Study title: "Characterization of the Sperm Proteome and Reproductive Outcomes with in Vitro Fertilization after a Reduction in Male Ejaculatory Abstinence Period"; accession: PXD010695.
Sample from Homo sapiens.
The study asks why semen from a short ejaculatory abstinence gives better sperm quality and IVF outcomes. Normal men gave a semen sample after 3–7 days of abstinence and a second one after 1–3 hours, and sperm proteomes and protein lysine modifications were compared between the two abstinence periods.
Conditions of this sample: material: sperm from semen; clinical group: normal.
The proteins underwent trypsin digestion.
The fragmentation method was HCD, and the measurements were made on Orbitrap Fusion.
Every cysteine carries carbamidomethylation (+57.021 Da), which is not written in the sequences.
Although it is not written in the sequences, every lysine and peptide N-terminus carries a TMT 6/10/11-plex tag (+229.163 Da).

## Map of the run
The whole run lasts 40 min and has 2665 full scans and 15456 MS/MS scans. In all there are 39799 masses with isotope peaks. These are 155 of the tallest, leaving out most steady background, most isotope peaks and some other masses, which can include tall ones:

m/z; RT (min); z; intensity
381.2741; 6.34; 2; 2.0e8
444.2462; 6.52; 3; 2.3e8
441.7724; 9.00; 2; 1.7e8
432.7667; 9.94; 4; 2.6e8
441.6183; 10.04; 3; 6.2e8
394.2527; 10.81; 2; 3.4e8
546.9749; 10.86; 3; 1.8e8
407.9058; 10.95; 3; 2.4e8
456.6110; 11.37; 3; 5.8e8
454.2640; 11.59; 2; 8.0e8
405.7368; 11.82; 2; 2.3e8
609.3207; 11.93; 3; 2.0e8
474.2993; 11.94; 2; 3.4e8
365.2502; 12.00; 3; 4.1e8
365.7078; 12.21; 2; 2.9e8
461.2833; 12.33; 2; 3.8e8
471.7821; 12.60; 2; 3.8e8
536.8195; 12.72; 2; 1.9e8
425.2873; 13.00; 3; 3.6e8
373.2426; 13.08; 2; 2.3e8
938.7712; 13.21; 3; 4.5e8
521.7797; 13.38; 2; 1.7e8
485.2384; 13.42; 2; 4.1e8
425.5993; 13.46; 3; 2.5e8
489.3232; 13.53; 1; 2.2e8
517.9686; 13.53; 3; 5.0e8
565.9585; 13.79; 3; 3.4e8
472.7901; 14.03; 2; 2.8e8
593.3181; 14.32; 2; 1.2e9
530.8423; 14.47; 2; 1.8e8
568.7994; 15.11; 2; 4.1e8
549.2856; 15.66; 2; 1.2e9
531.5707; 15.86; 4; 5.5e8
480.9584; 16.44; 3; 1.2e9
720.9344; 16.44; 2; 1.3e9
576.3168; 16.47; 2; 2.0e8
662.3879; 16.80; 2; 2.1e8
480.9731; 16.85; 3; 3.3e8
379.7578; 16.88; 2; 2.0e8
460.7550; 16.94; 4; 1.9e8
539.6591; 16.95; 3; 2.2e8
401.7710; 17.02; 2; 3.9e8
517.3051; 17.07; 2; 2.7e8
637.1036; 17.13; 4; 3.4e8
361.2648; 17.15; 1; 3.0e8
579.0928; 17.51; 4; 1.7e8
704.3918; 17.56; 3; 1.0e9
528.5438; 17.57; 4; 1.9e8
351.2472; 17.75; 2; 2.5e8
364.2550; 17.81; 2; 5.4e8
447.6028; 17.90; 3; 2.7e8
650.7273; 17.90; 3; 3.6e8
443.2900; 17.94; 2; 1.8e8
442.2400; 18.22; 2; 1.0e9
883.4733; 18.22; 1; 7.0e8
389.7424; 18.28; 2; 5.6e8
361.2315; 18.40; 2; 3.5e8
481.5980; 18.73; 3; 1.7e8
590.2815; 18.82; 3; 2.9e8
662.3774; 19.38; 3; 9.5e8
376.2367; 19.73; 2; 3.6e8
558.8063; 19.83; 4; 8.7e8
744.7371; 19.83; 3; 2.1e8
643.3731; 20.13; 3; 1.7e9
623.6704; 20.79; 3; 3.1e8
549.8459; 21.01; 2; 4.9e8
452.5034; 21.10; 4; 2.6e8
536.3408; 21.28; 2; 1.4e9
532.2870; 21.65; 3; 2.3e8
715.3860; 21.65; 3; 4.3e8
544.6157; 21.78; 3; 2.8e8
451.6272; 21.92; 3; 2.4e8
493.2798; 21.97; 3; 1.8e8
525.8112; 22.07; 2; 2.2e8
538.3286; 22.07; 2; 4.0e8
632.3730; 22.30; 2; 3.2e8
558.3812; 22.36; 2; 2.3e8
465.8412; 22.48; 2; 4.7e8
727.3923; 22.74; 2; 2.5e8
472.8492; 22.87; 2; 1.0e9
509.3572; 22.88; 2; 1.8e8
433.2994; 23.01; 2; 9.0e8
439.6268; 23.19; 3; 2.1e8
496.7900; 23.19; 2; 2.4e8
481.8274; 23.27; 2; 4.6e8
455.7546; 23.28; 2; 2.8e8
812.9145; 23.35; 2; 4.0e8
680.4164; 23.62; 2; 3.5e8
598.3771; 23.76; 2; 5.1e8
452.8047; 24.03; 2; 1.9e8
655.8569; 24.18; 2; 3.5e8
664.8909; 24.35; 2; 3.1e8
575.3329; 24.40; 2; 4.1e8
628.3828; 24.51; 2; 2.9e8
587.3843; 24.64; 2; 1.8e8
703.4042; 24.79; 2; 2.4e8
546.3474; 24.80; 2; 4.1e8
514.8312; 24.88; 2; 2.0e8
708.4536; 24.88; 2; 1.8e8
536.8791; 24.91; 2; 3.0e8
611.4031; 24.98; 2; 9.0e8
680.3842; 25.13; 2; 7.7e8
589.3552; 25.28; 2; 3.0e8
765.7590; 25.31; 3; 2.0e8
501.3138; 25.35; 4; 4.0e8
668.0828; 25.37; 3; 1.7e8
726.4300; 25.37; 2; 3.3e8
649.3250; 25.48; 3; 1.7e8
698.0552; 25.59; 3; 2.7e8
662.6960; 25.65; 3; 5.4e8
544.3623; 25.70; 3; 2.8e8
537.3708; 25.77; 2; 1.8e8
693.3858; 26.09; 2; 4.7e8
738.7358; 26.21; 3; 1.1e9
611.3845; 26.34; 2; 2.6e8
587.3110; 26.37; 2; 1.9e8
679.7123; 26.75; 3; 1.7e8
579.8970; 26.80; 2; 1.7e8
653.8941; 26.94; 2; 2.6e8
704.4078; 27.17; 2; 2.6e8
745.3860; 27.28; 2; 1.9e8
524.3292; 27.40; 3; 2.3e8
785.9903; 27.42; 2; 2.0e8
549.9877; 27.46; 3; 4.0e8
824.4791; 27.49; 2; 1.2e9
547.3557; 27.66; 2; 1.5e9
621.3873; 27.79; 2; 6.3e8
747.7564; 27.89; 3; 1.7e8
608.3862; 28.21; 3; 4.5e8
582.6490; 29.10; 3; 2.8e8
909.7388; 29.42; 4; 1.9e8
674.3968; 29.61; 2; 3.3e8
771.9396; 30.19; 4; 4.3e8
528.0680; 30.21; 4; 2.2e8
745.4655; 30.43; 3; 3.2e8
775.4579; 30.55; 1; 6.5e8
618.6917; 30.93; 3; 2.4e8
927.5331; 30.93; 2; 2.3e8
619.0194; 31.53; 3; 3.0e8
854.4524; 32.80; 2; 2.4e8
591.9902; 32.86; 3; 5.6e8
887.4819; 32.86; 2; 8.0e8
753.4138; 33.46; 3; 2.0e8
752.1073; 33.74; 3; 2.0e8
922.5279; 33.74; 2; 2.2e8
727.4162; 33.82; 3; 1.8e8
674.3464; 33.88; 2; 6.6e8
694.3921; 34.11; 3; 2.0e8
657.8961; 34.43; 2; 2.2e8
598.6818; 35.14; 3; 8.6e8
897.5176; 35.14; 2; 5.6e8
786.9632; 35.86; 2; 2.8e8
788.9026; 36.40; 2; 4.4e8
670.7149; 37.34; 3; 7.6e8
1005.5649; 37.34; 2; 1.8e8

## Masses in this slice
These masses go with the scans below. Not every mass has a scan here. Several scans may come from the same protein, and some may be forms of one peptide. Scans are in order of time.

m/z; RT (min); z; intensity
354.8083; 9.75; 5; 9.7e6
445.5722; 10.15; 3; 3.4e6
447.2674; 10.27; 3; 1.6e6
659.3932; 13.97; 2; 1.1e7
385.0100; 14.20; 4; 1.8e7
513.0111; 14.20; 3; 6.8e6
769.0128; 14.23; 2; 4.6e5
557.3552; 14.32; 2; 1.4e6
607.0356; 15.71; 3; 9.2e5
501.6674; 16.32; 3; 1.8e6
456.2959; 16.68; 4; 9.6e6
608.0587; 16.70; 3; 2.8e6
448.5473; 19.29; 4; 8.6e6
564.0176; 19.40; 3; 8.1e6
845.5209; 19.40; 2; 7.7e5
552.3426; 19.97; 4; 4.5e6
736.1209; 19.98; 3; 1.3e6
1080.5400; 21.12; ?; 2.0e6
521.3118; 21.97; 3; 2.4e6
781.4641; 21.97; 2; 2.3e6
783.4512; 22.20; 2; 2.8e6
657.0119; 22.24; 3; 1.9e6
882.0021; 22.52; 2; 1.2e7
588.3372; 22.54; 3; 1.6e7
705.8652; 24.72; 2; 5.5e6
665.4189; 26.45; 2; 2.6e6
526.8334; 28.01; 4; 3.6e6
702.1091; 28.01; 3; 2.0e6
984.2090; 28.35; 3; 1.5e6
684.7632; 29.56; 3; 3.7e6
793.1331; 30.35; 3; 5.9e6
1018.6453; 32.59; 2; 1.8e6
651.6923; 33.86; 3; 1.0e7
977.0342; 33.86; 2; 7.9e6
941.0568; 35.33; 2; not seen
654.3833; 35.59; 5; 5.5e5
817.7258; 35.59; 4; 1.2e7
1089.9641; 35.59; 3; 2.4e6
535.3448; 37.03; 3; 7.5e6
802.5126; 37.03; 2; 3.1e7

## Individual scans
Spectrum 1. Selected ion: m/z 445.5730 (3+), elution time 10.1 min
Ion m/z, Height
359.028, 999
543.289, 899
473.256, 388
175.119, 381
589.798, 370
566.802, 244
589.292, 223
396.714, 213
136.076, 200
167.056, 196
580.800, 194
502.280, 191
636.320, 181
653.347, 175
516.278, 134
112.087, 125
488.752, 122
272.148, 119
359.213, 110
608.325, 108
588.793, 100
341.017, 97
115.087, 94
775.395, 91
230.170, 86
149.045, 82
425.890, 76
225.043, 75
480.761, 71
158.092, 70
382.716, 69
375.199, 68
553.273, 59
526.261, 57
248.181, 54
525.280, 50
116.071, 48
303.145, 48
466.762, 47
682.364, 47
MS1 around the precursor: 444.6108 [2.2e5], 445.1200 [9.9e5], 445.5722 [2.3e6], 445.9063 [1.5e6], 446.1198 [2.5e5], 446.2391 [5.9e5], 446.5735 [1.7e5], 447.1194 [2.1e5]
Peptide: ENYRPAAER
Est. probability: 99%
Protein: Dynein axonemal heavy chain 17 (DNAH17, Q9UFH2)
Labelled peaks: 112.087 imm. R-NH3 | 136.076 imm. Y | 158.092 y1-NH3 | 175.119 y1 | 230.170 whole tag | 272.148 y5^2 | 359.213 b1 | 375.199 y3 | 396.714 b4^2 | 473.256 b2 | 480.761 b6^2 | 488.752 y8^2 | 516.278 b7^2 | 525.280 y5-H2O | 526.261 y5-NH3 | 543.289 y5 | 580.800 b8^2 | 608.325 a3 | 636.320 b3 | 682.364 y6-NH3 | 775.395 b4-NH3

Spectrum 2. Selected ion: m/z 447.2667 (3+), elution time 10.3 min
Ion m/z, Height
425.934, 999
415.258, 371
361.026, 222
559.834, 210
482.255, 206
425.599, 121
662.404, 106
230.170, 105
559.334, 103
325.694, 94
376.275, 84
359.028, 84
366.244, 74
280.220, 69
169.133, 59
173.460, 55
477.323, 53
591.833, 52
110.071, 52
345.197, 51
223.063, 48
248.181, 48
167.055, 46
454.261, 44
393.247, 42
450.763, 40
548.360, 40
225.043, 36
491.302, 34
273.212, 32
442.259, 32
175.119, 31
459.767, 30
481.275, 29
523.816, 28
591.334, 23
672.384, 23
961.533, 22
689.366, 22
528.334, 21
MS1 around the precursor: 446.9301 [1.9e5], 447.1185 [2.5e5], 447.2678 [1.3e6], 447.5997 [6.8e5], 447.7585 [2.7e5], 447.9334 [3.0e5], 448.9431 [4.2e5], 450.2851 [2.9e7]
Peptide: DHPVNATK
Est. probability: 90%
Protein: Uncharacterized protein C12orf71 (C12orf71, A8MTZ7)
Labelled peaks: 110.071 imm. H | 230.170 whole tag | 345.197 b1 | 376.275 y1 | 454.261 a2 | 477.323 y2 | 482.255 b2 | 548.360 y3 | 662.404 y4

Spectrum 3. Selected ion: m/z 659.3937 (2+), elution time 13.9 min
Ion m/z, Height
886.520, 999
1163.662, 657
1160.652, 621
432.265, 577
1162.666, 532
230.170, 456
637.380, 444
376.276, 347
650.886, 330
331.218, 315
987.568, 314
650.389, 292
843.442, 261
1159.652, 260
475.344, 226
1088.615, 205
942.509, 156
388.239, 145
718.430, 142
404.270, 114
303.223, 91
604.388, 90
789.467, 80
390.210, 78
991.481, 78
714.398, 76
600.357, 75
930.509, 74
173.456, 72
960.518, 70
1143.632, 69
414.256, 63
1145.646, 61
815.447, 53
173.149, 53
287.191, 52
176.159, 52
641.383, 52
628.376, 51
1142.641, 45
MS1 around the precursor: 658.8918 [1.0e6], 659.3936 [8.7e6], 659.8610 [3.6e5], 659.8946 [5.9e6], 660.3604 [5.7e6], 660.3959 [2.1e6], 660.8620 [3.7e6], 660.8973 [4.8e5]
Peptide: TTPANEVK
Est. probability: 99%
Protein: Dynein axonemal heavy chain 17 (DNAH17, Q9UFH2)
Labelled peaks: 230.170 whole tag | 303.223 a1 | 331.218 b1 | 376.276 y1 | 404.270 a2 | 414.256 b2-H2O | 432.265 b2 | 475.344 y2 | 600.357 b4 | 604.388 y3 | 650.389 parent-H2O^2 | 650.886 parent-H2O^2 13C | 714.398 b5 | 718.430 y4 | 789.467 y5 | 815.447 a6 | 843.442 b6 | 886.520 y6 | 942.509 b7 | 987.568 y7

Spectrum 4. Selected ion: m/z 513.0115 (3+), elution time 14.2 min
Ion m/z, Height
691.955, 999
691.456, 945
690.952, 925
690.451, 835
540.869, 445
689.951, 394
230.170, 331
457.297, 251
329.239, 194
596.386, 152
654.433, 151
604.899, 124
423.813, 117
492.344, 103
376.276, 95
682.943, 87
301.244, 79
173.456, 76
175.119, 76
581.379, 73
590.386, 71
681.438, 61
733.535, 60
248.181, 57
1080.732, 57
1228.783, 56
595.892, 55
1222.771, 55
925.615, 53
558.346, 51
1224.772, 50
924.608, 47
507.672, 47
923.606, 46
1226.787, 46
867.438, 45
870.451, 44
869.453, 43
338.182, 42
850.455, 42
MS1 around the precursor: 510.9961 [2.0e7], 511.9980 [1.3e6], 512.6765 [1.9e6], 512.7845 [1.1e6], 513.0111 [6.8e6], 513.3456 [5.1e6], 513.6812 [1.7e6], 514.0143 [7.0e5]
Peptide: VQPHLKK
Est. probability: 99%
Protein: Dynein axonemal heavy chain 7 (DNAH7, Q8WXX0) (or a close relative)
Labelled peaks: 230.170 whole tag | 301.244 a1 | 329.239 b1 | 376.276 y1 | 423.813 y3^2 | 457.297 b2 | 492.344 y4^2 | 540.869 y5^2 | 581.379 b6^2 | 596.386 y6-NH3^2 | 604.899 y6^2 | 733.535 y2 | 1080.732 y5

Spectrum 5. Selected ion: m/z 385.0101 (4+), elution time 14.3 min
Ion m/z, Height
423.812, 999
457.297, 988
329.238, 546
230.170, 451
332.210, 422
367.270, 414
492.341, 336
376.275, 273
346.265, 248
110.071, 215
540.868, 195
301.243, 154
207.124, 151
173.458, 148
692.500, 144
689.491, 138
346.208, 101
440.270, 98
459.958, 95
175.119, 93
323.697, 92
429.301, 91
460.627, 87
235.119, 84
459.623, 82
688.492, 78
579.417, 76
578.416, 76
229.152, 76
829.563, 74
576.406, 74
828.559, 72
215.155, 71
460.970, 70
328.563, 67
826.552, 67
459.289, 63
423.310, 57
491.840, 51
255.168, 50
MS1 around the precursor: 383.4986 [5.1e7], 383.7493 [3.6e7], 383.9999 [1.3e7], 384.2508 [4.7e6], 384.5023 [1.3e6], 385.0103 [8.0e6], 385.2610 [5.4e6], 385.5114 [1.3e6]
The same neutral mass as scan 4, at another charge and at about the same time. Shared peaks include scan 4's b1, b2, y1, y3^2, y4^2 and y5^2.
Peptide: VQPHLKK
Est. probability: 99%
Protein: Dynein axonemal heavy chain 7 (DNAH7, Q8WXX0) (or a close relative)
Labelled peaks: 110.071 imm. H | 207.124 internal PH-CO | 230.170 whole tag | 235.119 internal PH | 301.243 a1 | 328.563 y4^3 | 329.238 b1 | 346.208 b4^2 | 367.270 y2^2 | 376.275 y1 | 423.812 y3^2 | 429.301 a2 | 440.270 b2-NH3 | 457.297 b2 | 492.341 y4^2 | 540.868 y5^2

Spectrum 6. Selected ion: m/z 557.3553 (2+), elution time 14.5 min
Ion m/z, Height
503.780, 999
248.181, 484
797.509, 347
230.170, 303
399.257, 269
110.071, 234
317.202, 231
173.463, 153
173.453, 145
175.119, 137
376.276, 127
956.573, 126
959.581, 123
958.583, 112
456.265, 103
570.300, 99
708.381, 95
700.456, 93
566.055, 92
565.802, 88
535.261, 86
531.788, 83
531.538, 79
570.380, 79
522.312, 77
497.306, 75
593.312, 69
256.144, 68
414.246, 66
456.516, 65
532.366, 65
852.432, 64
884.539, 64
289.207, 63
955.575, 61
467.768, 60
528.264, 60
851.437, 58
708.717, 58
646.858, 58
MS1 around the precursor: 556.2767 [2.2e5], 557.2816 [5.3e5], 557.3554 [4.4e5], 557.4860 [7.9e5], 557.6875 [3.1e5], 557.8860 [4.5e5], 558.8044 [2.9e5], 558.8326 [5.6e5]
Peptide: SPPAGVK
Est. probability: 95%
Protein: Dynein axonemal heavy chain 7 (DNAH7, Q8WXX0)
Labelled peaks: 230.170 whole tag | 289.207 a1 | 317.202 b1 | 376.276 y1 | 399.257 y6^2 | 532.366 y3 | 700.456 y5 | 797.509 y6

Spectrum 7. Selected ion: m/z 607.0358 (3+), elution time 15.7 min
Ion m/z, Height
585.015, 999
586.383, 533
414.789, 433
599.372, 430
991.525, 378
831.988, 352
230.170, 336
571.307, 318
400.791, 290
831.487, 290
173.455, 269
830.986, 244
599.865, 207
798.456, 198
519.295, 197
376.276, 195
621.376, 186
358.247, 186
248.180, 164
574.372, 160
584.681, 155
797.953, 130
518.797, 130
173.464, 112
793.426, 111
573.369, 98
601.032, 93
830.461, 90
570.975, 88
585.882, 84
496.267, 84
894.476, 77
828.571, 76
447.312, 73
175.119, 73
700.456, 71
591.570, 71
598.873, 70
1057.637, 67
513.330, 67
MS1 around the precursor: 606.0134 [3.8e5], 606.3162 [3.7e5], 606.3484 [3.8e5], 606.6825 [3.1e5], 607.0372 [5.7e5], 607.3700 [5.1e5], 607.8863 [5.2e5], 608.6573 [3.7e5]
Peptide: KQLPTGDSSAK
Est. probability: 99%
Protein: Dynein axonemal heavy chain 7 (DNAH7, Q8WXX0)
Labelled peaks: 230.170 whole tag | 358.247 b2^2 | 376.276 y1 | 414.789 b3^2 | 447.312 y2 | 496.267 y8^2 | 599.865 b7^2 | 601.032 parent-H2O^3 | 621.376 y4 | 793.426 y6 | 828.571 b3 | 894.476 y7 | 991.525 y8

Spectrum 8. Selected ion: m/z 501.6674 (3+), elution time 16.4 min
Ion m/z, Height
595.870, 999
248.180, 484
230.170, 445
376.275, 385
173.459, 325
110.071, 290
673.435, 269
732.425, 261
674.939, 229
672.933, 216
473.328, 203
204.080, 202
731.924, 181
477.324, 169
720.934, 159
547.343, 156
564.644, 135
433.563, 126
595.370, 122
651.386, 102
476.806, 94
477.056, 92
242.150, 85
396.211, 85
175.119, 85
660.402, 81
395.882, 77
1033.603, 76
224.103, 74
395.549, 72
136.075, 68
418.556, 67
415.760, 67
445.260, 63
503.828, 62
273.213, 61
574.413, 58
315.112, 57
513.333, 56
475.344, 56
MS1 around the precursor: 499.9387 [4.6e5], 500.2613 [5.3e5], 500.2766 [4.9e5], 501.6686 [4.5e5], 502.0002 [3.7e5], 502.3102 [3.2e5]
Peptide: NKEVVVK
Est. probability: 90%
Protein: PAS domain-containing serine/threonine-protein kinase (PASK, Q96RG2)
Labelled peaks: 230.170 whole tag | 376.275 y1 | 415.760 b3^2 | 475.344 y2 | 574.413 y3

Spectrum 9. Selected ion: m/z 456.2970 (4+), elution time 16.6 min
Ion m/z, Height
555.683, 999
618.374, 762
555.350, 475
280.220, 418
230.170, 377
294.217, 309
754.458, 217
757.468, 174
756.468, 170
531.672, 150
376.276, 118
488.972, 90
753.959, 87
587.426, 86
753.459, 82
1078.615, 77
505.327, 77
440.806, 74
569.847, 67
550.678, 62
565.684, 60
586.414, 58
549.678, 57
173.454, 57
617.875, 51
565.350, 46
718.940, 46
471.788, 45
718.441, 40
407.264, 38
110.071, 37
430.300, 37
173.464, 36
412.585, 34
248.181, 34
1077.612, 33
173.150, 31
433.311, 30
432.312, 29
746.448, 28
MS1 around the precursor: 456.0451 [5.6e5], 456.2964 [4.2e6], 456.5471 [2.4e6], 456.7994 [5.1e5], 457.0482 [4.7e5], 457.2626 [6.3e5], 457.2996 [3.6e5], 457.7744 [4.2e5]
Peptide: KPEEFKK
Est. probability: 99%
Protein: Dynein axonemal heavy chain 7 (DNAH7, Q8WXX0)
Labelled peaks: 230.170 whole tag | 294.217 b1^2 | 376.276 y1 | 407.264 b3^2 | 412.585 y6^3 | 440.806 y3^2 | 471.788 b4^2 | 505.327 y4^2 | 569.847 y5^2 | 587.426 b1 | 618.374 y6^2

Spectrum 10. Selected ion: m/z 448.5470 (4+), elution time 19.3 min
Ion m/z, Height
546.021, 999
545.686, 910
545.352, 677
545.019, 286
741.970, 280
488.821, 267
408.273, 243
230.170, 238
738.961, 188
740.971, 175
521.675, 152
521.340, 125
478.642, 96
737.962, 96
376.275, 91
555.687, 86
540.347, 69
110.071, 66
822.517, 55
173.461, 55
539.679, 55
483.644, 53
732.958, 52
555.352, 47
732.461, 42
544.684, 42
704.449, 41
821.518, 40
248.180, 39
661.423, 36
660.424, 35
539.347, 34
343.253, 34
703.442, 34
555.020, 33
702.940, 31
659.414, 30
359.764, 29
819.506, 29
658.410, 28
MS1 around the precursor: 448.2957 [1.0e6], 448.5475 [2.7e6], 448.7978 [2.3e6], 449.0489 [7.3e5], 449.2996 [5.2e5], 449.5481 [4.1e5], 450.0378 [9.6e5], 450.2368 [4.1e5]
Peptide: LKDGWKK
Est. probability: 90%
Protein: Dynein axonemal heavy chain 7 (DNAH7, Q8WXX0)
Labelled peaks: 230.170 whole tag | 343.253 b1 | 376.275 y1 | 408.273 b3^2 | 483.644 y6^3 | 488.821 y4^2

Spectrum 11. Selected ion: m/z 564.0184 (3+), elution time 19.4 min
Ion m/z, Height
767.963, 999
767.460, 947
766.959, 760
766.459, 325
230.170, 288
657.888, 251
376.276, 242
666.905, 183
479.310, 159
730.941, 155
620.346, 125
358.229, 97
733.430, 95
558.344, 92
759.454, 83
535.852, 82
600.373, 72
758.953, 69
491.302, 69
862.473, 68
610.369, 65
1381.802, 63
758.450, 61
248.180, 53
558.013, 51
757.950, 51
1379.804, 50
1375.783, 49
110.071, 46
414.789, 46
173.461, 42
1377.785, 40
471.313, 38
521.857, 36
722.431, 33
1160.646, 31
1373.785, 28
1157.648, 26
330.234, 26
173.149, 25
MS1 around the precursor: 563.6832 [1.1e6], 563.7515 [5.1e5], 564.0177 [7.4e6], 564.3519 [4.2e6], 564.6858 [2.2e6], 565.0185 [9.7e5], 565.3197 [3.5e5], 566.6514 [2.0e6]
Peptide: QLKEIEDK
Est. probability: 99%
Protein: Dynein axonemal heavy chain 7 (DNAH7, Q8WXX0)
Labelled peaks: 230.170 whole tag | 330.234 a1 | 358.229 b1 | 376.276 y1 | 414.789 b3^2 | 471.313 b2 | 479.310 b4^2 | 491.302 y2 | 535.852 b5^2 | 558.013 parent-H2O^3 | 558.344 parent-NH3^3 | 600.373 b6^2 | 610.369 y6^2 | 620.346 y3 | 657.888 b7^2 | 666.905 y7^2 | 733.430 y4 | 862.473 y5

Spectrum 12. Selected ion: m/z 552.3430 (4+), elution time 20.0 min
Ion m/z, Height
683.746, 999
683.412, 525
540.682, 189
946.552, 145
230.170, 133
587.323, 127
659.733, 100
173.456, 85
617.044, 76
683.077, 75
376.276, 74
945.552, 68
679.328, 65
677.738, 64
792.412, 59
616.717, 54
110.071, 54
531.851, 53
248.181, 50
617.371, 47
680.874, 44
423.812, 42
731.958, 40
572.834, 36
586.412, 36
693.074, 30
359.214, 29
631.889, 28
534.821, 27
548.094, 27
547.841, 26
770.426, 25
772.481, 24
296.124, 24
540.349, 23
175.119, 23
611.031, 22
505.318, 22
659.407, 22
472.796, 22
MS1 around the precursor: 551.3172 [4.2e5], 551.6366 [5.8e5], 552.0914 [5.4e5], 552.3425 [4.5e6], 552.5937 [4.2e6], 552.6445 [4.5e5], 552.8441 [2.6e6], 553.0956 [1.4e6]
Peptide: ELDKAESEIKK
Est. probability: 99%
Protein: Rab GTPase-activating protein 1 (RABGAP1, Q9Y3P9)
Labelled peaks: 230.170 whole tag | 359.214 b1 | 376.276 y1 | 423.812 y3^2 | 472.796 b4^2 | 531.851 y5^2 | 540.682 y8^3 | 547.841 parent-H2O^4 | 548.094 parent-H2O^4 13C | 572.834 b6^2 | 587.323 b3 | 611.031 b10^3 | 616.717 y10^3 | 631.889 y7^2 | 680.874 b8^2

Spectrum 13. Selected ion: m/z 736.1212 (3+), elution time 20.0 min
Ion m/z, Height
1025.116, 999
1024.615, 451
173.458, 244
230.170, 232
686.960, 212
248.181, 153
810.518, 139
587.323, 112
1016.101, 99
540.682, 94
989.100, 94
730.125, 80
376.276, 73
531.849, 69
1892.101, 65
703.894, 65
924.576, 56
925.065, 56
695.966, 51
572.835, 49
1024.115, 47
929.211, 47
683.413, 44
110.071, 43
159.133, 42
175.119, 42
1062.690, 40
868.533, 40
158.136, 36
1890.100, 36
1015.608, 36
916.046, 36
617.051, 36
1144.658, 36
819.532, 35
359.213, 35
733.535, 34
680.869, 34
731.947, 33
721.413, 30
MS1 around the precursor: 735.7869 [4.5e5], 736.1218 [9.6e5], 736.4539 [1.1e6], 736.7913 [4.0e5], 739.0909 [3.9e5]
Same neutral mass as scan 12, in a different charge state and at about the same time. The peaks in common include scan 12's b1, b3, b6^2, b8^2, y1, y5^2 and y8^3.
Peptide: ELDKAESEIKK
Est. probability: 99%
Protein: Rab GTPase-activating protein 1 (RABGAP1, Q9Y3P9)
Labelled peaks: 230.170 whole tag | 359.213 b1 | 376.276 y1 | 531.849 y5^2 | 540.682 y8^3 | 572.835 b6^2 | 587.323 b3 | 680.869 b8^2 | 730.125 parent-H2O^3 | 733.535 y2 | 810.518 y8^2 | 916.046 b10^2 | 924.576 y10^2 | 1015.608 b5 | 1062.690 y5 | 1144.658 b6

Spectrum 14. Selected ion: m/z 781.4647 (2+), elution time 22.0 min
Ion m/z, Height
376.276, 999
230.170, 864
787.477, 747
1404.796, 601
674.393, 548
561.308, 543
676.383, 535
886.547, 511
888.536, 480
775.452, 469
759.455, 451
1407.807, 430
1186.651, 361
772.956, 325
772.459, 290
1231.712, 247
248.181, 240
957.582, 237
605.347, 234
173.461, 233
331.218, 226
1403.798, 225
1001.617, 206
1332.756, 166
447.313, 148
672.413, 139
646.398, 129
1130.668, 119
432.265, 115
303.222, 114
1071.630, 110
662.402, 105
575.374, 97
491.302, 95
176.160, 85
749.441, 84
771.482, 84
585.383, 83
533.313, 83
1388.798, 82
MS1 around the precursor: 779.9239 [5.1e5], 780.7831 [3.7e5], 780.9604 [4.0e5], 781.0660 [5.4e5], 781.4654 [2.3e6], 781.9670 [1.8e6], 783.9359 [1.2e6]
Peptide: TTEILVANDK
Est. probability: 99%
Protein: PAS domain-containing serine/threonine-protein kinase (PASK, Q96RG2)
Labelled peaks: 230.170 whole tag | 303.222 a1 | 331.218 b1 | 376.276 y1 | 432.265 b2 | 491.302 y2 | 533.313 a3 | 561.308 b3 | 605.347 y3 | 646.398 a4 | 674.393 b4 | 676.383 y4 | 772.459 parent-H2O^2 | 772.956 parent-NH3^2 | 775.452 y5 | 787.477 b5 | 886.547 b6 | 888.536 y6 | 957.582 b7 | 1001.617 y7 | 1071.630 b8 | 1130.668 y8 | 1186.651 b9 | 1231.712 y9

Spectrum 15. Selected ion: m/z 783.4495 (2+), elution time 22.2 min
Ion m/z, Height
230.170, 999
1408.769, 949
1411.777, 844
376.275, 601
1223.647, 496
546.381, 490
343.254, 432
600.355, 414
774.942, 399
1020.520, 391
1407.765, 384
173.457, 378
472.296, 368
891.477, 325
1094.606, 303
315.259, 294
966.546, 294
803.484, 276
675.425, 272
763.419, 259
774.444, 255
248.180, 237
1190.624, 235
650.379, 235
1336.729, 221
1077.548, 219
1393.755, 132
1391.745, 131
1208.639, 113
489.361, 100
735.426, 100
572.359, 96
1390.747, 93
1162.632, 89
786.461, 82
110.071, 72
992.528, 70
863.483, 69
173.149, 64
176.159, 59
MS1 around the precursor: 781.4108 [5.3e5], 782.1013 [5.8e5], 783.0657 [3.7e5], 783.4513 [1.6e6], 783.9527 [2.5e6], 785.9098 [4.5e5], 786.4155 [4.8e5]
Peptide: IEQYQEGLK
Est. probability: 99%
Protein: Dynein axonemal heavy chain 7 (DNAH7, Q8WXX0)
Labelled peaks: 230.170 whole tag | 315.259 a1 | 343.254 b1 | 376.275 y1 | 472.296 b2 | 489.361 y2 | 546.381 y3 | 572.359 a3 | 600.355 b3 | 675.425 y4 | 735.426 a4 | 763.419 b4 | 774.444 parent-H2O^2 | 774.942 parent-NH3^2 | 786.461 y5-NH3 | 803.484 y5 | 863.483 a5 | 891.477 b5 | 966.546 y6 | 992.528 a6 | 1020.520 b6 | 1077.548 b7 | 1094.606 y7 | 1162.632 a8 | 1190.624 b8 | 1223.647 y8

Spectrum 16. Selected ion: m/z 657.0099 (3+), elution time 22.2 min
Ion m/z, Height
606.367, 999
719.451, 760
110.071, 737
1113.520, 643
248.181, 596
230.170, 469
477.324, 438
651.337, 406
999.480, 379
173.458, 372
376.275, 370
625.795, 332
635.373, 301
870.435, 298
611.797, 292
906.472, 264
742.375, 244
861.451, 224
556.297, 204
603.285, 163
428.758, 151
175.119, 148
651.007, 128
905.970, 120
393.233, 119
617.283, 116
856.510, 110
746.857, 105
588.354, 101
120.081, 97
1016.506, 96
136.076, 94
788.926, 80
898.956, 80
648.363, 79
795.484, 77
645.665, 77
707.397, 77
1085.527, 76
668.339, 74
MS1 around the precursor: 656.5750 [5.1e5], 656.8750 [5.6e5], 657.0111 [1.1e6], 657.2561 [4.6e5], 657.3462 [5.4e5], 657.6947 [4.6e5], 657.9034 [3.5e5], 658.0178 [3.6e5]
Peptide: YYWQENHLETK
Est. probability: 99%
Protein: Dynein axonemal heavy chain 7 (DNAH7, Q8WXX0)
Labelled peaks: 110.071 imm. H | 136.076 imm. Y | 230.170 whole tag | 376.275 y1 | 393.233 b1 | 428.758 y5^2 | 477.324 y2 | 556.297 b2 | 588.354 y3-H2O | 606.367 y3 | 617.283 b7-NH3^2 | 625.795 b7^2 | 651.007 parent-H2O^3 | 651.337 parent-NH3^3 | 719.451 y4 | 742.375 b3 | 746.857 b9^2 | 856.510 y5 | 870.435 b4 | 999.480 b5 | 1085.527 a6 | 1113.520 b6

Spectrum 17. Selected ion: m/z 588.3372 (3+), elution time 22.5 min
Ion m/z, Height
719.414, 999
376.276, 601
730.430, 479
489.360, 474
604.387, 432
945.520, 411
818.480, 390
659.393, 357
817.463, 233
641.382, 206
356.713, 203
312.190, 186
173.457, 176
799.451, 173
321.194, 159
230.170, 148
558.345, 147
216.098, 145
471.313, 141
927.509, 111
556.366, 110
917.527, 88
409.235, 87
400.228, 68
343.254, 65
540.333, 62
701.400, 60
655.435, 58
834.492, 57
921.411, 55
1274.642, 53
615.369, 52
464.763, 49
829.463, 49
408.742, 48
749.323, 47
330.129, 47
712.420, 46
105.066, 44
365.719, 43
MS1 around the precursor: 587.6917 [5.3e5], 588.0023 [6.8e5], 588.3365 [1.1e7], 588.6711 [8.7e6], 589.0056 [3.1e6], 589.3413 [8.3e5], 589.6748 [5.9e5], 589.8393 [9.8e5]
Peptide: LQSTASQVDDLK
Est. probability: 99%
Protein: Dynein axonemal heavy chain 17 (DNAH17, Q9UFH2)
Labelled peaks: 216.098 internal QS | 230.170 whole tag | 330.129 internal VDD | 343.254 b1 | 376.276 y1 | 471.313 b2 | 489.360 y2 | 540.333 b3-H2O | 558.345 b3 | 604.387 y3 | 641.382 b4-H2O | 659.393 b4 | 701.400 y4-H2O | 712.420 b5-H2O | 719.414 y4 | 730.430 b5 | 799.451 b6-H2O | 817.463 b6 | 818.480 y5 | 917.527 a7 | 927.509 b7-H2O | 945.520 b7 | 1274.642 b10

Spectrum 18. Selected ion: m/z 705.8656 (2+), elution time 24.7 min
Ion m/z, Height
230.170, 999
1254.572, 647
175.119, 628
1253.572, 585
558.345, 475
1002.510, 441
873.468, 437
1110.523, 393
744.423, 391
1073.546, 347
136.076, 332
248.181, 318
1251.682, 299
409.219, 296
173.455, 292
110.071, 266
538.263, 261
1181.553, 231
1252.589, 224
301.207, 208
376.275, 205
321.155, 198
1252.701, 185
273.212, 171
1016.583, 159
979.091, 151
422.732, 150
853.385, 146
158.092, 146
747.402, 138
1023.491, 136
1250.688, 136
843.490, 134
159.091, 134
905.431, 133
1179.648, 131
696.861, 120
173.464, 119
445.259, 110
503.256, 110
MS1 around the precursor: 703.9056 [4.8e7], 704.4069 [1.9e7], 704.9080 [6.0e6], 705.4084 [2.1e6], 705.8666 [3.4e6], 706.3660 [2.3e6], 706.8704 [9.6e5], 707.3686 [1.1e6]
Peptide: ASGLWEEAYR
Est. probability: 99%
Protein: Intraflagellar transport protein 172 homolog (IFT172, Q9UG01)
Labelled peaks: 136.076 imm. Y | 158.092 y1-NH3 | 159.091 imm. W | 175.119 y1 | 230.170 whole tag | 273.212 a1 | 301.207 b1 | 321.155 y2-NH3 | 409.219 y3 | 445.259 b3 | 538.263 y4 | 558.345 b4 | 696.861 parent-H2O^2 | 744.423 b5 | 853.385 y6 | 873.468 b6 | 1002.510 b7 | 1023.491 y8 | 1073.546 b8 | 1110.523 y9

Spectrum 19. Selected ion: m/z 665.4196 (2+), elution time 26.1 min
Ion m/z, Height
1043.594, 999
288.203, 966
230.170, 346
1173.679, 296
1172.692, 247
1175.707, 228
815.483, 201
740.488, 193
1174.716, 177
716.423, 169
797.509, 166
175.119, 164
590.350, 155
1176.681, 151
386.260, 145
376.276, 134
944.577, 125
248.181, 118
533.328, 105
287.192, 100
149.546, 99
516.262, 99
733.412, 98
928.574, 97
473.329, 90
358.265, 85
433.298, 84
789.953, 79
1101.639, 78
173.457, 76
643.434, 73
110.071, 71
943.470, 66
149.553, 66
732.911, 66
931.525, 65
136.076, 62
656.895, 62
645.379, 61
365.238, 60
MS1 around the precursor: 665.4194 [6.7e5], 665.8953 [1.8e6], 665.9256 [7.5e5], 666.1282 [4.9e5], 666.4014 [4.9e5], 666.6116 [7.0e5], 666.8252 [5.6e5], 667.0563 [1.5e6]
Peptide: GVFGPPLGK
Est. probability: 99%
Protein: Dynein axonemal heavy chain 7 (DNAH7, Q8WXX0)
Labelled peaks: 230.170 whole tag | 287.192 b1 | 358.265 a2 | 376.276 y1 | 386.260 b2 | 433.298 y2 | 533.328 b3 | 590.350 b4 | 643.434 y4 | 740.488 y5 | 797.509 y6 | 944.577 y7
Probable co-eluting peptide: GLSGTAVLDLR/2 at m/z 665.90, with 175.119 y1 | 288.203 y2 | 645.379 b5 | 815.483 b7 | 931.525 y9 | 1043.594 b9

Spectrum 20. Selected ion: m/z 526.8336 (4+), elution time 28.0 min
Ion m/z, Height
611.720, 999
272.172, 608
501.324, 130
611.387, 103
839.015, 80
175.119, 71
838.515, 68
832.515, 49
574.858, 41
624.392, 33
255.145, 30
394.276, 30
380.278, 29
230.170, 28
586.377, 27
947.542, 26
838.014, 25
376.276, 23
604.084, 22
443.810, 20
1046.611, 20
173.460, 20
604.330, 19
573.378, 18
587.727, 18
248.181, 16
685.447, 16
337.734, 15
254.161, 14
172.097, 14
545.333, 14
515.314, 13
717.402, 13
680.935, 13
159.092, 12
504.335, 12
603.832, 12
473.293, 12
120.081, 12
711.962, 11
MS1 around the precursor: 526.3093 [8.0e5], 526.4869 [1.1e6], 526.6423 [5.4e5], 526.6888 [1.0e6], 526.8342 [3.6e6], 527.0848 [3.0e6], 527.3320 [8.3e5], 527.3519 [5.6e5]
Peptide: KSIVDFVLKDPR
Est. probability: 99%
Protein: Dynein axonemal heavy chain 7 (DNAH7, Q8WXX0)
Labelled peaks: 120.081 imm. F | 175.119 y1 | 230.170 whole tag | 254.161 y2-H2O | 255.145 y2-NH3 | 272.172 y2 | 337.734 b2^2 | 394.276 b3^2 | 443.810 b4^2 | 473.293 internal KD | 501.324 b5^2 | 573.378 b9^3 | 574.858 b6^2 | 586.377 internal LKD | 611.720 b10^3 | 624.392 b7^2 | 680.935 b8^2 | 685.447 internal VLKD

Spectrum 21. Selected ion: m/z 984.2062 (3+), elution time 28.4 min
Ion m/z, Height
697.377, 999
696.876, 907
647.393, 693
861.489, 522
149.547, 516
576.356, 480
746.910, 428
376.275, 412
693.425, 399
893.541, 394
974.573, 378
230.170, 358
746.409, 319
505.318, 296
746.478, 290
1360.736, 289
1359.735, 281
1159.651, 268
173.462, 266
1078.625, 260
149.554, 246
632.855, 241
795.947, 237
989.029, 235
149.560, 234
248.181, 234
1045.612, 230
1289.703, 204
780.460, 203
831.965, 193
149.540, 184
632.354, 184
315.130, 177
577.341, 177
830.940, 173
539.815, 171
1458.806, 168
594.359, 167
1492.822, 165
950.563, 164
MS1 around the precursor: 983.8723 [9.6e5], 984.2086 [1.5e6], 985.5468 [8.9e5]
Peptide: LHNVSLGQGQEVVAENALDVAAEK with an M+1 precursor
Est. probability: 99%
Protein: Dynein axonemal heavy chain 17 (DNAH17, Q9UFH2)
Labelled peaks: 230.170 whole tag | 315.130 internal GQE | 376.275 y1 | 505.318 y2 | 539.815 b8^2 | 576.356 y3 | 594.359 b3 | 632.354 b10^2 | 632.855 b10^2 13C | 647.393 y4 | 693.425 b4 | 696.876 b11^2 | 697.377 b11^2 13C | 746.409 b12^2 | 746.910 b12^2 13C | 780.460 b5 | 795.947 b13^2 | 861.489 y6 | 893.541 b6 | 950.563 b7 | 974.573 y7 | 1045.612 y8 | 1078.625 b8 | 1159.651 y9 | 1359.735 y11 | 1360.736 y11 13C | 1458.806 y12

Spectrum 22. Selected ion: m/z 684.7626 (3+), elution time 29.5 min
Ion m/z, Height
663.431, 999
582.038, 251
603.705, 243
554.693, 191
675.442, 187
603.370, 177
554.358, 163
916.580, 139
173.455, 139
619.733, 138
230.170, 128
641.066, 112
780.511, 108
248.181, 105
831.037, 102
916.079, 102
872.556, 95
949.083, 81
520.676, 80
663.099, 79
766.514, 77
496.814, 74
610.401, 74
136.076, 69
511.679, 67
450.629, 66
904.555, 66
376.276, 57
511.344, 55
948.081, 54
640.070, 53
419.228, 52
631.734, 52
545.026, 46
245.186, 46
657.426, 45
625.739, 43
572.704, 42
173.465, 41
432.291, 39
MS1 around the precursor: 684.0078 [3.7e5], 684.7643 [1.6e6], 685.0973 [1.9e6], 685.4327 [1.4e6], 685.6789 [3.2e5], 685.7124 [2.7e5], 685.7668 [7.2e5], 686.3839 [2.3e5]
Peptide: KYLEKPITM(ox)LL
Est. probability: 90%
Protein: Dihydrolipoyllysine-residue acetyltransferase component of pyruvate dehydrogenase complex, mitochondrial (DLAT, P10515)
Labelled peaks: 136.076 imm. Y | 230.170 whole tag | 245.186 y2 | 432.291 b3^2 | 496.814 b4^2 | 663.431 parent-CH4SO^3 | 675.442 b5^2 | 780.511 b7^2 | 831.037 b8^2 | 904.555 b9^2

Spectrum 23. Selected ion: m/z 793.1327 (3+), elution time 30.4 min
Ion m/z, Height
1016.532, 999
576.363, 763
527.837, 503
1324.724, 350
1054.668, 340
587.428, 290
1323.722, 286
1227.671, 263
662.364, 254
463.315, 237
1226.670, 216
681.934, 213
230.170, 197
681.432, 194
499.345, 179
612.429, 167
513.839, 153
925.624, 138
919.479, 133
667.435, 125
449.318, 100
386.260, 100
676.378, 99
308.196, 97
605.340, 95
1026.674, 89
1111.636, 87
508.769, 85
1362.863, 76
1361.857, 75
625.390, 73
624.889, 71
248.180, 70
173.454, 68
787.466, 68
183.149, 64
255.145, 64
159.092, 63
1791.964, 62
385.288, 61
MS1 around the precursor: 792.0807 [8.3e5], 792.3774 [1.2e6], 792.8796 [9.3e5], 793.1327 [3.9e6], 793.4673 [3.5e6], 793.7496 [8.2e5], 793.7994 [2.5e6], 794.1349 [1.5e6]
Peptide: KPLQEPPIPGWAGYLPR
Est. probability: 99%
Protein: Sperm-associated microtubule inner protein 5 (SPMIP5, Q8WW14)
Labelled peaks: 159.092 imm. W | 230.170 whole tag | 255.145 y2-NH3 | 308.196 internal PPI | 463.315 b4^2 | 508.769 y9^2 | 527.837 b5^2 | 576.363 b6^2 | 587.428 b1 | 605.340 y5 | 624.889 b7^2 | 625.390 b7^2 13C | 662.364 y12^2 | 676.378 y6 | 681.432 b8^2 | 681.934 b8^2 13C | 919.479 y8 | 925.624 b4 | 1016.532 y9 | 1026.674 a5 | 1054.668 b5 | 1226.670 y11 | 1227.671 y11 13C | 1323.722 y12 | 1324.724 y12 13C | 1361.857 b8 | 1362.863 b8 13C

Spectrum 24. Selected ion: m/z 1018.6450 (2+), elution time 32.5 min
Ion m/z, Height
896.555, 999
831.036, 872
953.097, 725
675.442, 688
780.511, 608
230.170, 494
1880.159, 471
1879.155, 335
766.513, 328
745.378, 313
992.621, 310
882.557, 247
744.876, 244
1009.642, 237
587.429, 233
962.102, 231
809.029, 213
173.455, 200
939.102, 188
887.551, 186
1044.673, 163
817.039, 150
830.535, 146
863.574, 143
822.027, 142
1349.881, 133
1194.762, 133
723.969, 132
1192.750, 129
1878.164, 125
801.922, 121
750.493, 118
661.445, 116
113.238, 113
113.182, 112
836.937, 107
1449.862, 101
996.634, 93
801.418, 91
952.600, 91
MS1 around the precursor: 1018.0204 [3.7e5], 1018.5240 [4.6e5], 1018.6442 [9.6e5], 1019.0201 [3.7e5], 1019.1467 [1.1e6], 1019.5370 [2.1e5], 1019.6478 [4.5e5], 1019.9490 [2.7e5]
Relative to scan 22, this peptide measures about 15.99 Da lighter. Shared peaks include scan 22's b5^2, b7^2 and b8^2. Shifted by that mass, divided by the ion's charge: scan 22's b9^2 to 896.555.
Peptide: KYLEKPITMLL
Est. probability: 99%
Protein: Dihydrolipoyllysine-residue acetyltransferase component of pyruvate dehydrogenase complex, mitochondrial (DLAT, P10515)
Labelled peaks: 230.170 whole tag | 587.429 b1 | 675.442 b5^2 | 723.969 b6^2 | 750.493 b2 | 780.511 b7^2 | 822.027 b8-H2O^2 | 831.036 b8^2 | 863.574 b3 | 887.551 b9-H2O^2 | 896.555 b9^2 | 953.097 b10^2 | 992.621 b4 | 1009.642 parent-H2O^2 | 1044.673 y7 | 1349.881 b5 | 1449.862 y10

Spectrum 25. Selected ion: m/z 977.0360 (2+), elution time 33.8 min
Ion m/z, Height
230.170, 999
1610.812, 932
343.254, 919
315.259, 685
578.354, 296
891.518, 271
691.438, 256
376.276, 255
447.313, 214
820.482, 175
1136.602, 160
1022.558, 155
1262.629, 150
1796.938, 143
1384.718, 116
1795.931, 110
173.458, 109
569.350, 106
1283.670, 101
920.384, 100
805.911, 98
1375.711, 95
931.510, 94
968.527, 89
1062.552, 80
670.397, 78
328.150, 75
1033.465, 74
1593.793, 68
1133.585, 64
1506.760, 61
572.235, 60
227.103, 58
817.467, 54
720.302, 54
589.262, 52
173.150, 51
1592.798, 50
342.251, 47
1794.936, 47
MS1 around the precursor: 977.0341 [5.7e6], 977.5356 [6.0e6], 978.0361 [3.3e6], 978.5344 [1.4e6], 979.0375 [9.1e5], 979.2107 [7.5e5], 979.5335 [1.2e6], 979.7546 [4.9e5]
Peptide: IPETFNMAEIMAK
Est. probability: 99%
Protein: Dynein axonemal heavy chain 17 (DNAH17, Q9UFH2)
Labelled peaks: 227.103 internal PE | 230.170 whole tag | 315.259 a1 | 328.150 internal PET | 343.254 b1 | 376.276 y1 | 447.313 y2 | 569.350 b3 | 578.354 y3 | 589.262 internal PETFN | 670.397 b4 | 691.438 y4 | 720.302 internal PETFNM | 805.911 y12^2 | 817.467 b5 | 820.482 y5 | 891.518 y6 | 931.510 b6 | 968.527 parent-NH3^2 | 1022.558 y7 | 1062.552 b7 | 1133.585 b8 | 1136.602 y8 | 1262.629 b9 | 1283.670 y9 | 1375.711 b10 | 1384.718 y10 | 1506.760 b11 | 1592.798 y12-H2O | 1593.793 y12-NH3 | 1610.812 y12

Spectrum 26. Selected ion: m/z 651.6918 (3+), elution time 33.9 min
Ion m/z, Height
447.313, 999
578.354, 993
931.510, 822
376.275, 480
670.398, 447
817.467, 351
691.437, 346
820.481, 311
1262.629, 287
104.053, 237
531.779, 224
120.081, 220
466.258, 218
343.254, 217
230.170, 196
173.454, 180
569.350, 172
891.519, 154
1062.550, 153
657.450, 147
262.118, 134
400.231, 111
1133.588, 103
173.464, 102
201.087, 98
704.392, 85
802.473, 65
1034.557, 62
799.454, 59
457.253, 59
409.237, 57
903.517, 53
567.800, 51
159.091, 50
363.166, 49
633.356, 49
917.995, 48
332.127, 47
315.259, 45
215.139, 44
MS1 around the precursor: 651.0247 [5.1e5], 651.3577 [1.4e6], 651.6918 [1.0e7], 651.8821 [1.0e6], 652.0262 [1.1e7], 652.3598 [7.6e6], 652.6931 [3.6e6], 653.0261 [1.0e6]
Same neutral mass as scan 25, in a different charge state and at about the same time. The peaks in common include that scan's b8, b9, y1, y2, y3, y4, y5 and y6.
Peptide: IPETFNMAEIMAK
Est. probability: 99%
Protein: Dynein axonemal heavy chain 17 (DNAH17, Q9UFH2)
Labelled peaks: 104.053 imm. M | 120.081 imm. F | 201.087 internal AE | 230.170 whole tag | 262.118 internal FN | 315.259 a1 | 332.127 internal MAE | 343.254 b1 | 363.166 internal TFN | 376.275 y1 | 447.313 y2 | 569.350 b3 | 578.354 y3 | 670.398 b4 | 691.437 y4 | 799.454 b5-H2O | 802.473 y5-H2O | 817.467 b5 | 820.481 y5 | 891.519 y6 | 903.517 a6 | 931.510 b6 | 1034.557 a7 | 1062.550 b7 | 1133.588 b8 | 1262.629 b9

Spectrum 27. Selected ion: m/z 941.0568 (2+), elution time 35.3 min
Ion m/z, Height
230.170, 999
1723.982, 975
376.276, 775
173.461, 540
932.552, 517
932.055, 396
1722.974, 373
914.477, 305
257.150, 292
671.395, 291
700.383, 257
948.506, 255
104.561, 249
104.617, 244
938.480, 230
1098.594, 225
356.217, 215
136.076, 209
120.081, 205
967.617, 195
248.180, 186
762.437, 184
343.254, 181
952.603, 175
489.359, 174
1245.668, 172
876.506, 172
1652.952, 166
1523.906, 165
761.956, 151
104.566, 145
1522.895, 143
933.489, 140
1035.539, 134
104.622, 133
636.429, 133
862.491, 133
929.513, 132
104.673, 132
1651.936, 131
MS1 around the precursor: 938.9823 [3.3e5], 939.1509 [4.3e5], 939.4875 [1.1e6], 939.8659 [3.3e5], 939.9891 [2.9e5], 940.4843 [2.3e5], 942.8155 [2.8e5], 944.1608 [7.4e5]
Peptide: LNVDQDALFFLK
Est. probability: 90%
Protein: Autophagy-related protein 2 homolog A (ATG2A, Q2TAZ0)
Labelled peaks: 120.081 imm. F | 230.170 whole tag | 343.254 b1 | 376.276 y1 | 489.359 y2 | 636.429 y3 | 671.395 b4 | 914.477 b6 | 967.617 y6 | 1098.594 b8 | 1245.668 b9

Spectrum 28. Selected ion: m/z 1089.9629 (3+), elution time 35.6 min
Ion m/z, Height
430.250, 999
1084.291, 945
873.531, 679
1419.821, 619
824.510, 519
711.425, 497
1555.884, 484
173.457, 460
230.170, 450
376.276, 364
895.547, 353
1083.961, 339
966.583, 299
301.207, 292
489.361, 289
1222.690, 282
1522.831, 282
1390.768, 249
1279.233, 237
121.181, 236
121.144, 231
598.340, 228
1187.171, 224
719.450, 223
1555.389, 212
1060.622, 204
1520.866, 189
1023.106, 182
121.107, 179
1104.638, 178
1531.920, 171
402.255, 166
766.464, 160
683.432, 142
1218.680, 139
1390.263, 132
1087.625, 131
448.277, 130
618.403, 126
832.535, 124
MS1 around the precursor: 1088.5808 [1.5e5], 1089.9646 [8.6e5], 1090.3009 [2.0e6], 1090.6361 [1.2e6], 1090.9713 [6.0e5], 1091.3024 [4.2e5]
Peptide: AEPALLAAQEALDTLNKNNLTELK
Est. probability: 99%
Protein: Dynein axonemal heavy chain 17 (DNAH17, Q9UFH2)
Labelled peaks: 230.170 whole tag | 301.207 b1 | 376.276 y1 | 402.255 a2 | 430.250 b2 | 489.361 y2 | 598.340 b4 | 618.403 y3 | 683.432 a5 | 711.425 b5 | 719.450 y4 | 766.464 y9^2 | 824.510 b6 | 832.535 y5 | 873.531 y11^2 | 895.547 b7 | 966.583 b8 | 1023.106 y14^2 | 1060.622 y7 | 1083.961 parent-H2O^3 | 1084.291 parent-NH3^3 | 1087.625 y15^2 | 1104.638 b17^2 | 1187.171 y17^2 | 1218.680 b19^2 | 1222.690 y18^2 | 1279.233 y19^2 | 1390.263 b22^2 | 1390.768 b12-NH3 | 1419.821 y22^2 | 1522.831 b13 | 1531.920 y9

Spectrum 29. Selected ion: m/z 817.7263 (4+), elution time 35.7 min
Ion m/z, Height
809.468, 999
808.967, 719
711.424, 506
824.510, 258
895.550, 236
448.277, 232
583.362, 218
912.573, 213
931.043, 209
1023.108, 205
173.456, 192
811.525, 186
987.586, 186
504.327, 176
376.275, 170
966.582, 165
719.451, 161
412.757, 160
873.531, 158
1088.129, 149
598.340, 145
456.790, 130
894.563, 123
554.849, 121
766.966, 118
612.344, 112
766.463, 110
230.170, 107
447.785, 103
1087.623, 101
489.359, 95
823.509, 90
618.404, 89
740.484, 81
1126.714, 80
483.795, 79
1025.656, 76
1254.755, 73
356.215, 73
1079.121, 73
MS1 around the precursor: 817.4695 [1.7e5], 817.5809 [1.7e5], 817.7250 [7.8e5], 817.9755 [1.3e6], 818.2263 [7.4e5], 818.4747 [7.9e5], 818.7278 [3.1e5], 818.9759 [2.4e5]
Same neutral mass as scan 28, in a different charge state and at about the same time. Shared peaks include scan 28's y1, y2, y3, y4, y9^2, y11^2, y14^2 and y15^2.
Peptide: AEPALLAAQEALDTLNKNNLTELK
Est. probability: 99%
Protein: Dynein axonemal heavy chain 17 (DNAH17, Q9UFH2)
Labelled peaks: 230.170 whole tag | 376.275 y1 | 489.359 y2 | 598.340 b4 | 618.404 y3 | 711.424 b5 | 719.451 y4 | 766.463 y9^2 | 766.966 y9^2 13C | 824.510 b6 | 873.531 y11^2 | 895.550 b7 | 931.043 y12^2 | 966.582 b8 | 987.586 y13^2 | 1023.108 y14^2 | 1079.121 y15-NH3^2 | 1087.623 y15^2 | 1088.129 y15^2 13C

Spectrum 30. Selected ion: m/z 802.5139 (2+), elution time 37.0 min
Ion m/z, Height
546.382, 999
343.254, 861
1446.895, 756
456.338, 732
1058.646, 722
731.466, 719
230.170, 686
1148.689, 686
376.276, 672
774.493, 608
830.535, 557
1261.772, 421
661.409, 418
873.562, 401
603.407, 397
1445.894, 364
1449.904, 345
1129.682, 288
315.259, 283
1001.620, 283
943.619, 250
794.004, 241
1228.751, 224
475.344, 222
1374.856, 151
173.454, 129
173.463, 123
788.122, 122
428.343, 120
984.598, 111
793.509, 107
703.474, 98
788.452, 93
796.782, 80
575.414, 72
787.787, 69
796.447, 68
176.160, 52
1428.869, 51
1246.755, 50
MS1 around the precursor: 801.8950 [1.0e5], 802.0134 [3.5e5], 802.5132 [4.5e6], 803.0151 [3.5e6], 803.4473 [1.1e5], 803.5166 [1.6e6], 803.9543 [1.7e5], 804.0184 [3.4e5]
Peptide: LIFQVLDAVK
Est. probability: 99%
Protein: Calcium/calmodulin-dependent protein kinase type 1 (CAMK1, Q14012)
Labelled peaks: 230.170 whole tag | 315.259 a1 | 343.254 b1 | 376.276 y1 | 428.343 a2 | 456.338 b2 | 475.344 y2 | 546.382 y3 | 575.414 a3 | 603.407 b3 | 661.409 y4 | 703.474 a4 | 731.466 b4 | 774.493 y5 | 793.509 parent-H2O^2 | 794.004 parent-NH3^2 | 830.535 b5 | 873.562 y6 | 943.619 b6 | 984.598 y7-NH3 | 1001.620 y7 | 1058.646 b7 | 1129.682 b8 | 1148.689 y8 | 1228.751 b9 | 1261.772 y9

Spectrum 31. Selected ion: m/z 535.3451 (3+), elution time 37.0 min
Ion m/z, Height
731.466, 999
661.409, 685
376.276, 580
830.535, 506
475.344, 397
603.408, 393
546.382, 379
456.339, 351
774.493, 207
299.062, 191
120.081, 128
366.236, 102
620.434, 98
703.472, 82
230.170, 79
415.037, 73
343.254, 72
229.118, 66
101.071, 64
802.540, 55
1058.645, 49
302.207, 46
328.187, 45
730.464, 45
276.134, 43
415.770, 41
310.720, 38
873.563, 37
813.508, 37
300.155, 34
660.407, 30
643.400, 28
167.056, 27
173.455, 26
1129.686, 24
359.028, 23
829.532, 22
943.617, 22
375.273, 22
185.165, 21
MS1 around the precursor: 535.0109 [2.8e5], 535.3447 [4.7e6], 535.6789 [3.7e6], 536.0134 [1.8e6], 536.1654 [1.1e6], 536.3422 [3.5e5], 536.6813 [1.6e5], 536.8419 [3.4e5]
The same neutral mass as scan 30, at another charge and at about the same time. Shared peaks include scan 30's b7, b8, y1, y2, y3, y4, y5 and y6.
Peptide: LIFQVLDAVK
Est. probability: 99%
Protein: Calcium/calmodulin-dependent protein kinase type 1 (CAMK1, Q14012)
Labelled peaks: 101.071 imm. Q | 120.081 imm. F | 229.118 internal LD | 230.170 whole tag | 276.134 internal FQ | 300.155 internal LDA | 328.187 internal VLD | 343.254 b1 | 376.276 y1 | 456.339 b2 | 475.344 y2 | 546.382 y3 | 603.408 b3 | 643.400 y4-H2O | 661.409 y4 | 703.472 a4 | 731.466 b4 | 774.493 y5 | 802.540 a5 | 813.508 b5-NH3 | 830.535 b5 | 873.563 y6 | 943.617 b6 | 1058.645 b7 | 1129.686 b8

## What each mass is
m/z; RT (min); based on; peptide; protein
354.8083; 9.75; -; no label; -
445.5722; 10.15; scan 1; ENYRPAAER; DNAH17
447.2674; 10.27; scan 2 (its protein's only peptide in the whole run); DHPVNATK; C12orf71 (rests on one peptide)
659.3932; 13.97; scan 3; TTPANEVK; DNAH17
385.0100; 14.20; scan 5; VQPHLKK; DNAH7 (or a close relative)
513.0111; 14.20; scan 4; VQPHLKK; DNAH7 (or a close relative)
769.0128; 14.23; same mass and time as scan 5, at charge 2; VQPHLKK; DNAH7 (or a close relative)
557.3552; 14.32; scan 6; SPPAGVK; DNAH7
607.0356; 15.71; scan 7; KQLPTGDSSAK; DNAH7
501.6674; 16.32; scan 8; NKEVVVK; PASK
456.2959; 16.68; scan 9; KPEEFKK; DNAH7
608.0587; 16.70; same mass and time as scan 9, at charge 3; KPEEFKK; DNAH7
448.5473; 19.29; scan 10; LKDGWKK; DNAH7
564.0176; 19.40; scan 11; QLKEIEDK; DNAH7
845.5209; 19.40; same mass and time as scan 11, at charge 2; QLKEIEDK; DNAH7
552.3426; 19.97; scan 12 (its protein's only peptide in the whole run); ELDKAESEIKK; RABGAP1 (rests on one peptide)
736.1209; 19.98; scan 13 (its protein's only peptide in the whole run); ELDKAESEIKK; RABGAP1 (rests on one peptide)
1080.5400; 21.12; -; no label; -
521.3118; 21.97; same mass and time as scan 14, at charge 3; TTEILVANDK; PASK
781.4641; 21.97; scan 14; TTEILVANDK; PASK
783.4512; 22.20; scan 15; IEQYQEGLK; DNAH7
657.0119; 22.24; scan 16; YYWQENHLETK; DNAH7
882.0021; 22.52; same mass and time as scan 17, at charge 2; LQSTASQVDDLK; DNAH17
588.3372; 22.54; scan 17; LQSTASQVDDLK; DNAH17
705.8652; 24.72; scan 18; ASGLWEEAYR; IFT172
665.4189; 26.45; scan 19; GVFGPPLGK; DNAH7
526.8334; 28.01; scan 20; KSIVDFVLKDPR; DNAH7
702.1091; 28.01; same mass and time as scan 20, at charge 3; KSIVDFVLKDPR; DNAH7
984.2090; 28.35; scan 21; LHNVSLGQGQEVVAENALDVAAEK with an M+1 precursor; DNAH17
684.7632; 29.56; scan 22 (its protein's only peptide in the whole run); KYLEKPITM(ox)LL; DLAT (rests on one peptide)
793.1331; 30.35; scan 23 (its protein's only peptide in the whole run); KPLQEPPIPGWAGYLPR; SPMIP5 (rests on one peptide)
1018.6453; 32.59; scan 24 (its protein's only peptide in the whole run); KYLEKPITMLL; DLAT (rests on one peptide)
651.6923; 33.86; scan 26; IPETFNMAEIMAK; DNAH17
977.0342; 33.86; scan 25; IPETFNMAEIMAK; DNAH17
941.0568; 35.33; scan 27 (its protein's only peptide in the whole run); LNVDQDALFFLK; ATG2A (rests on one peptide)
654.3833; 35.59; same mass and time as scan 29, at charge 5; AEPALLAAQEALDTLNKNNLTELK; DNAH17
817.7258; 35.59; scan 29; AEPALLAAQEALDTLNKNNLTELK; DNAH17
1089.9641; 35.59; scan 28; AEPALLAAQEALDTLNKNNLTELK; DNAH17
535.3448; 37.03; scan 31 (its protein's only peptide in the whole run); LIFQVLDAVK; CAMK1 (rests on one peptide)
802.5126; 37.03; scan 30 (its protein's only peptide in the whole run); LIFQVLDAVK; CAMK1 (rests on one peptide)

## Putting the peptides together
- Scans 1, 3, 17, 21, 25, 26, 28 and 29: 6 peptides of Dynein axonemal heavy chain 17 (DNAH17, Q9UFH2). These scans cover residues 3052-3063, 3129-3152, 3649-3657, 3693-3700, 3905-3928 and 4208-4220 of its 4462 residues.
- Scans 4, 5, 6, 7, 9, 10, 11, 15, 16, 19 and 20: 10 peptides of Dynein axonemal heavy chain 7 (DNAH7, Q8WXX0). These scans cover residues 220-231, 346-356, 678-686, 1092-1098, 1272-1282, 2029-2037, 2699-2705, 3143-3150, 3350-3356 and 3571-3577 of its 4024 residues. 1 of the peptides could also come from a close relative.
- Scans 8 and 14: 2 peptides of PAS domain-containing serine/threonine-protein kinase (PASK, Q96RG2). These scans cover residues 141-150 and 1022-1028 of its 1323 residues.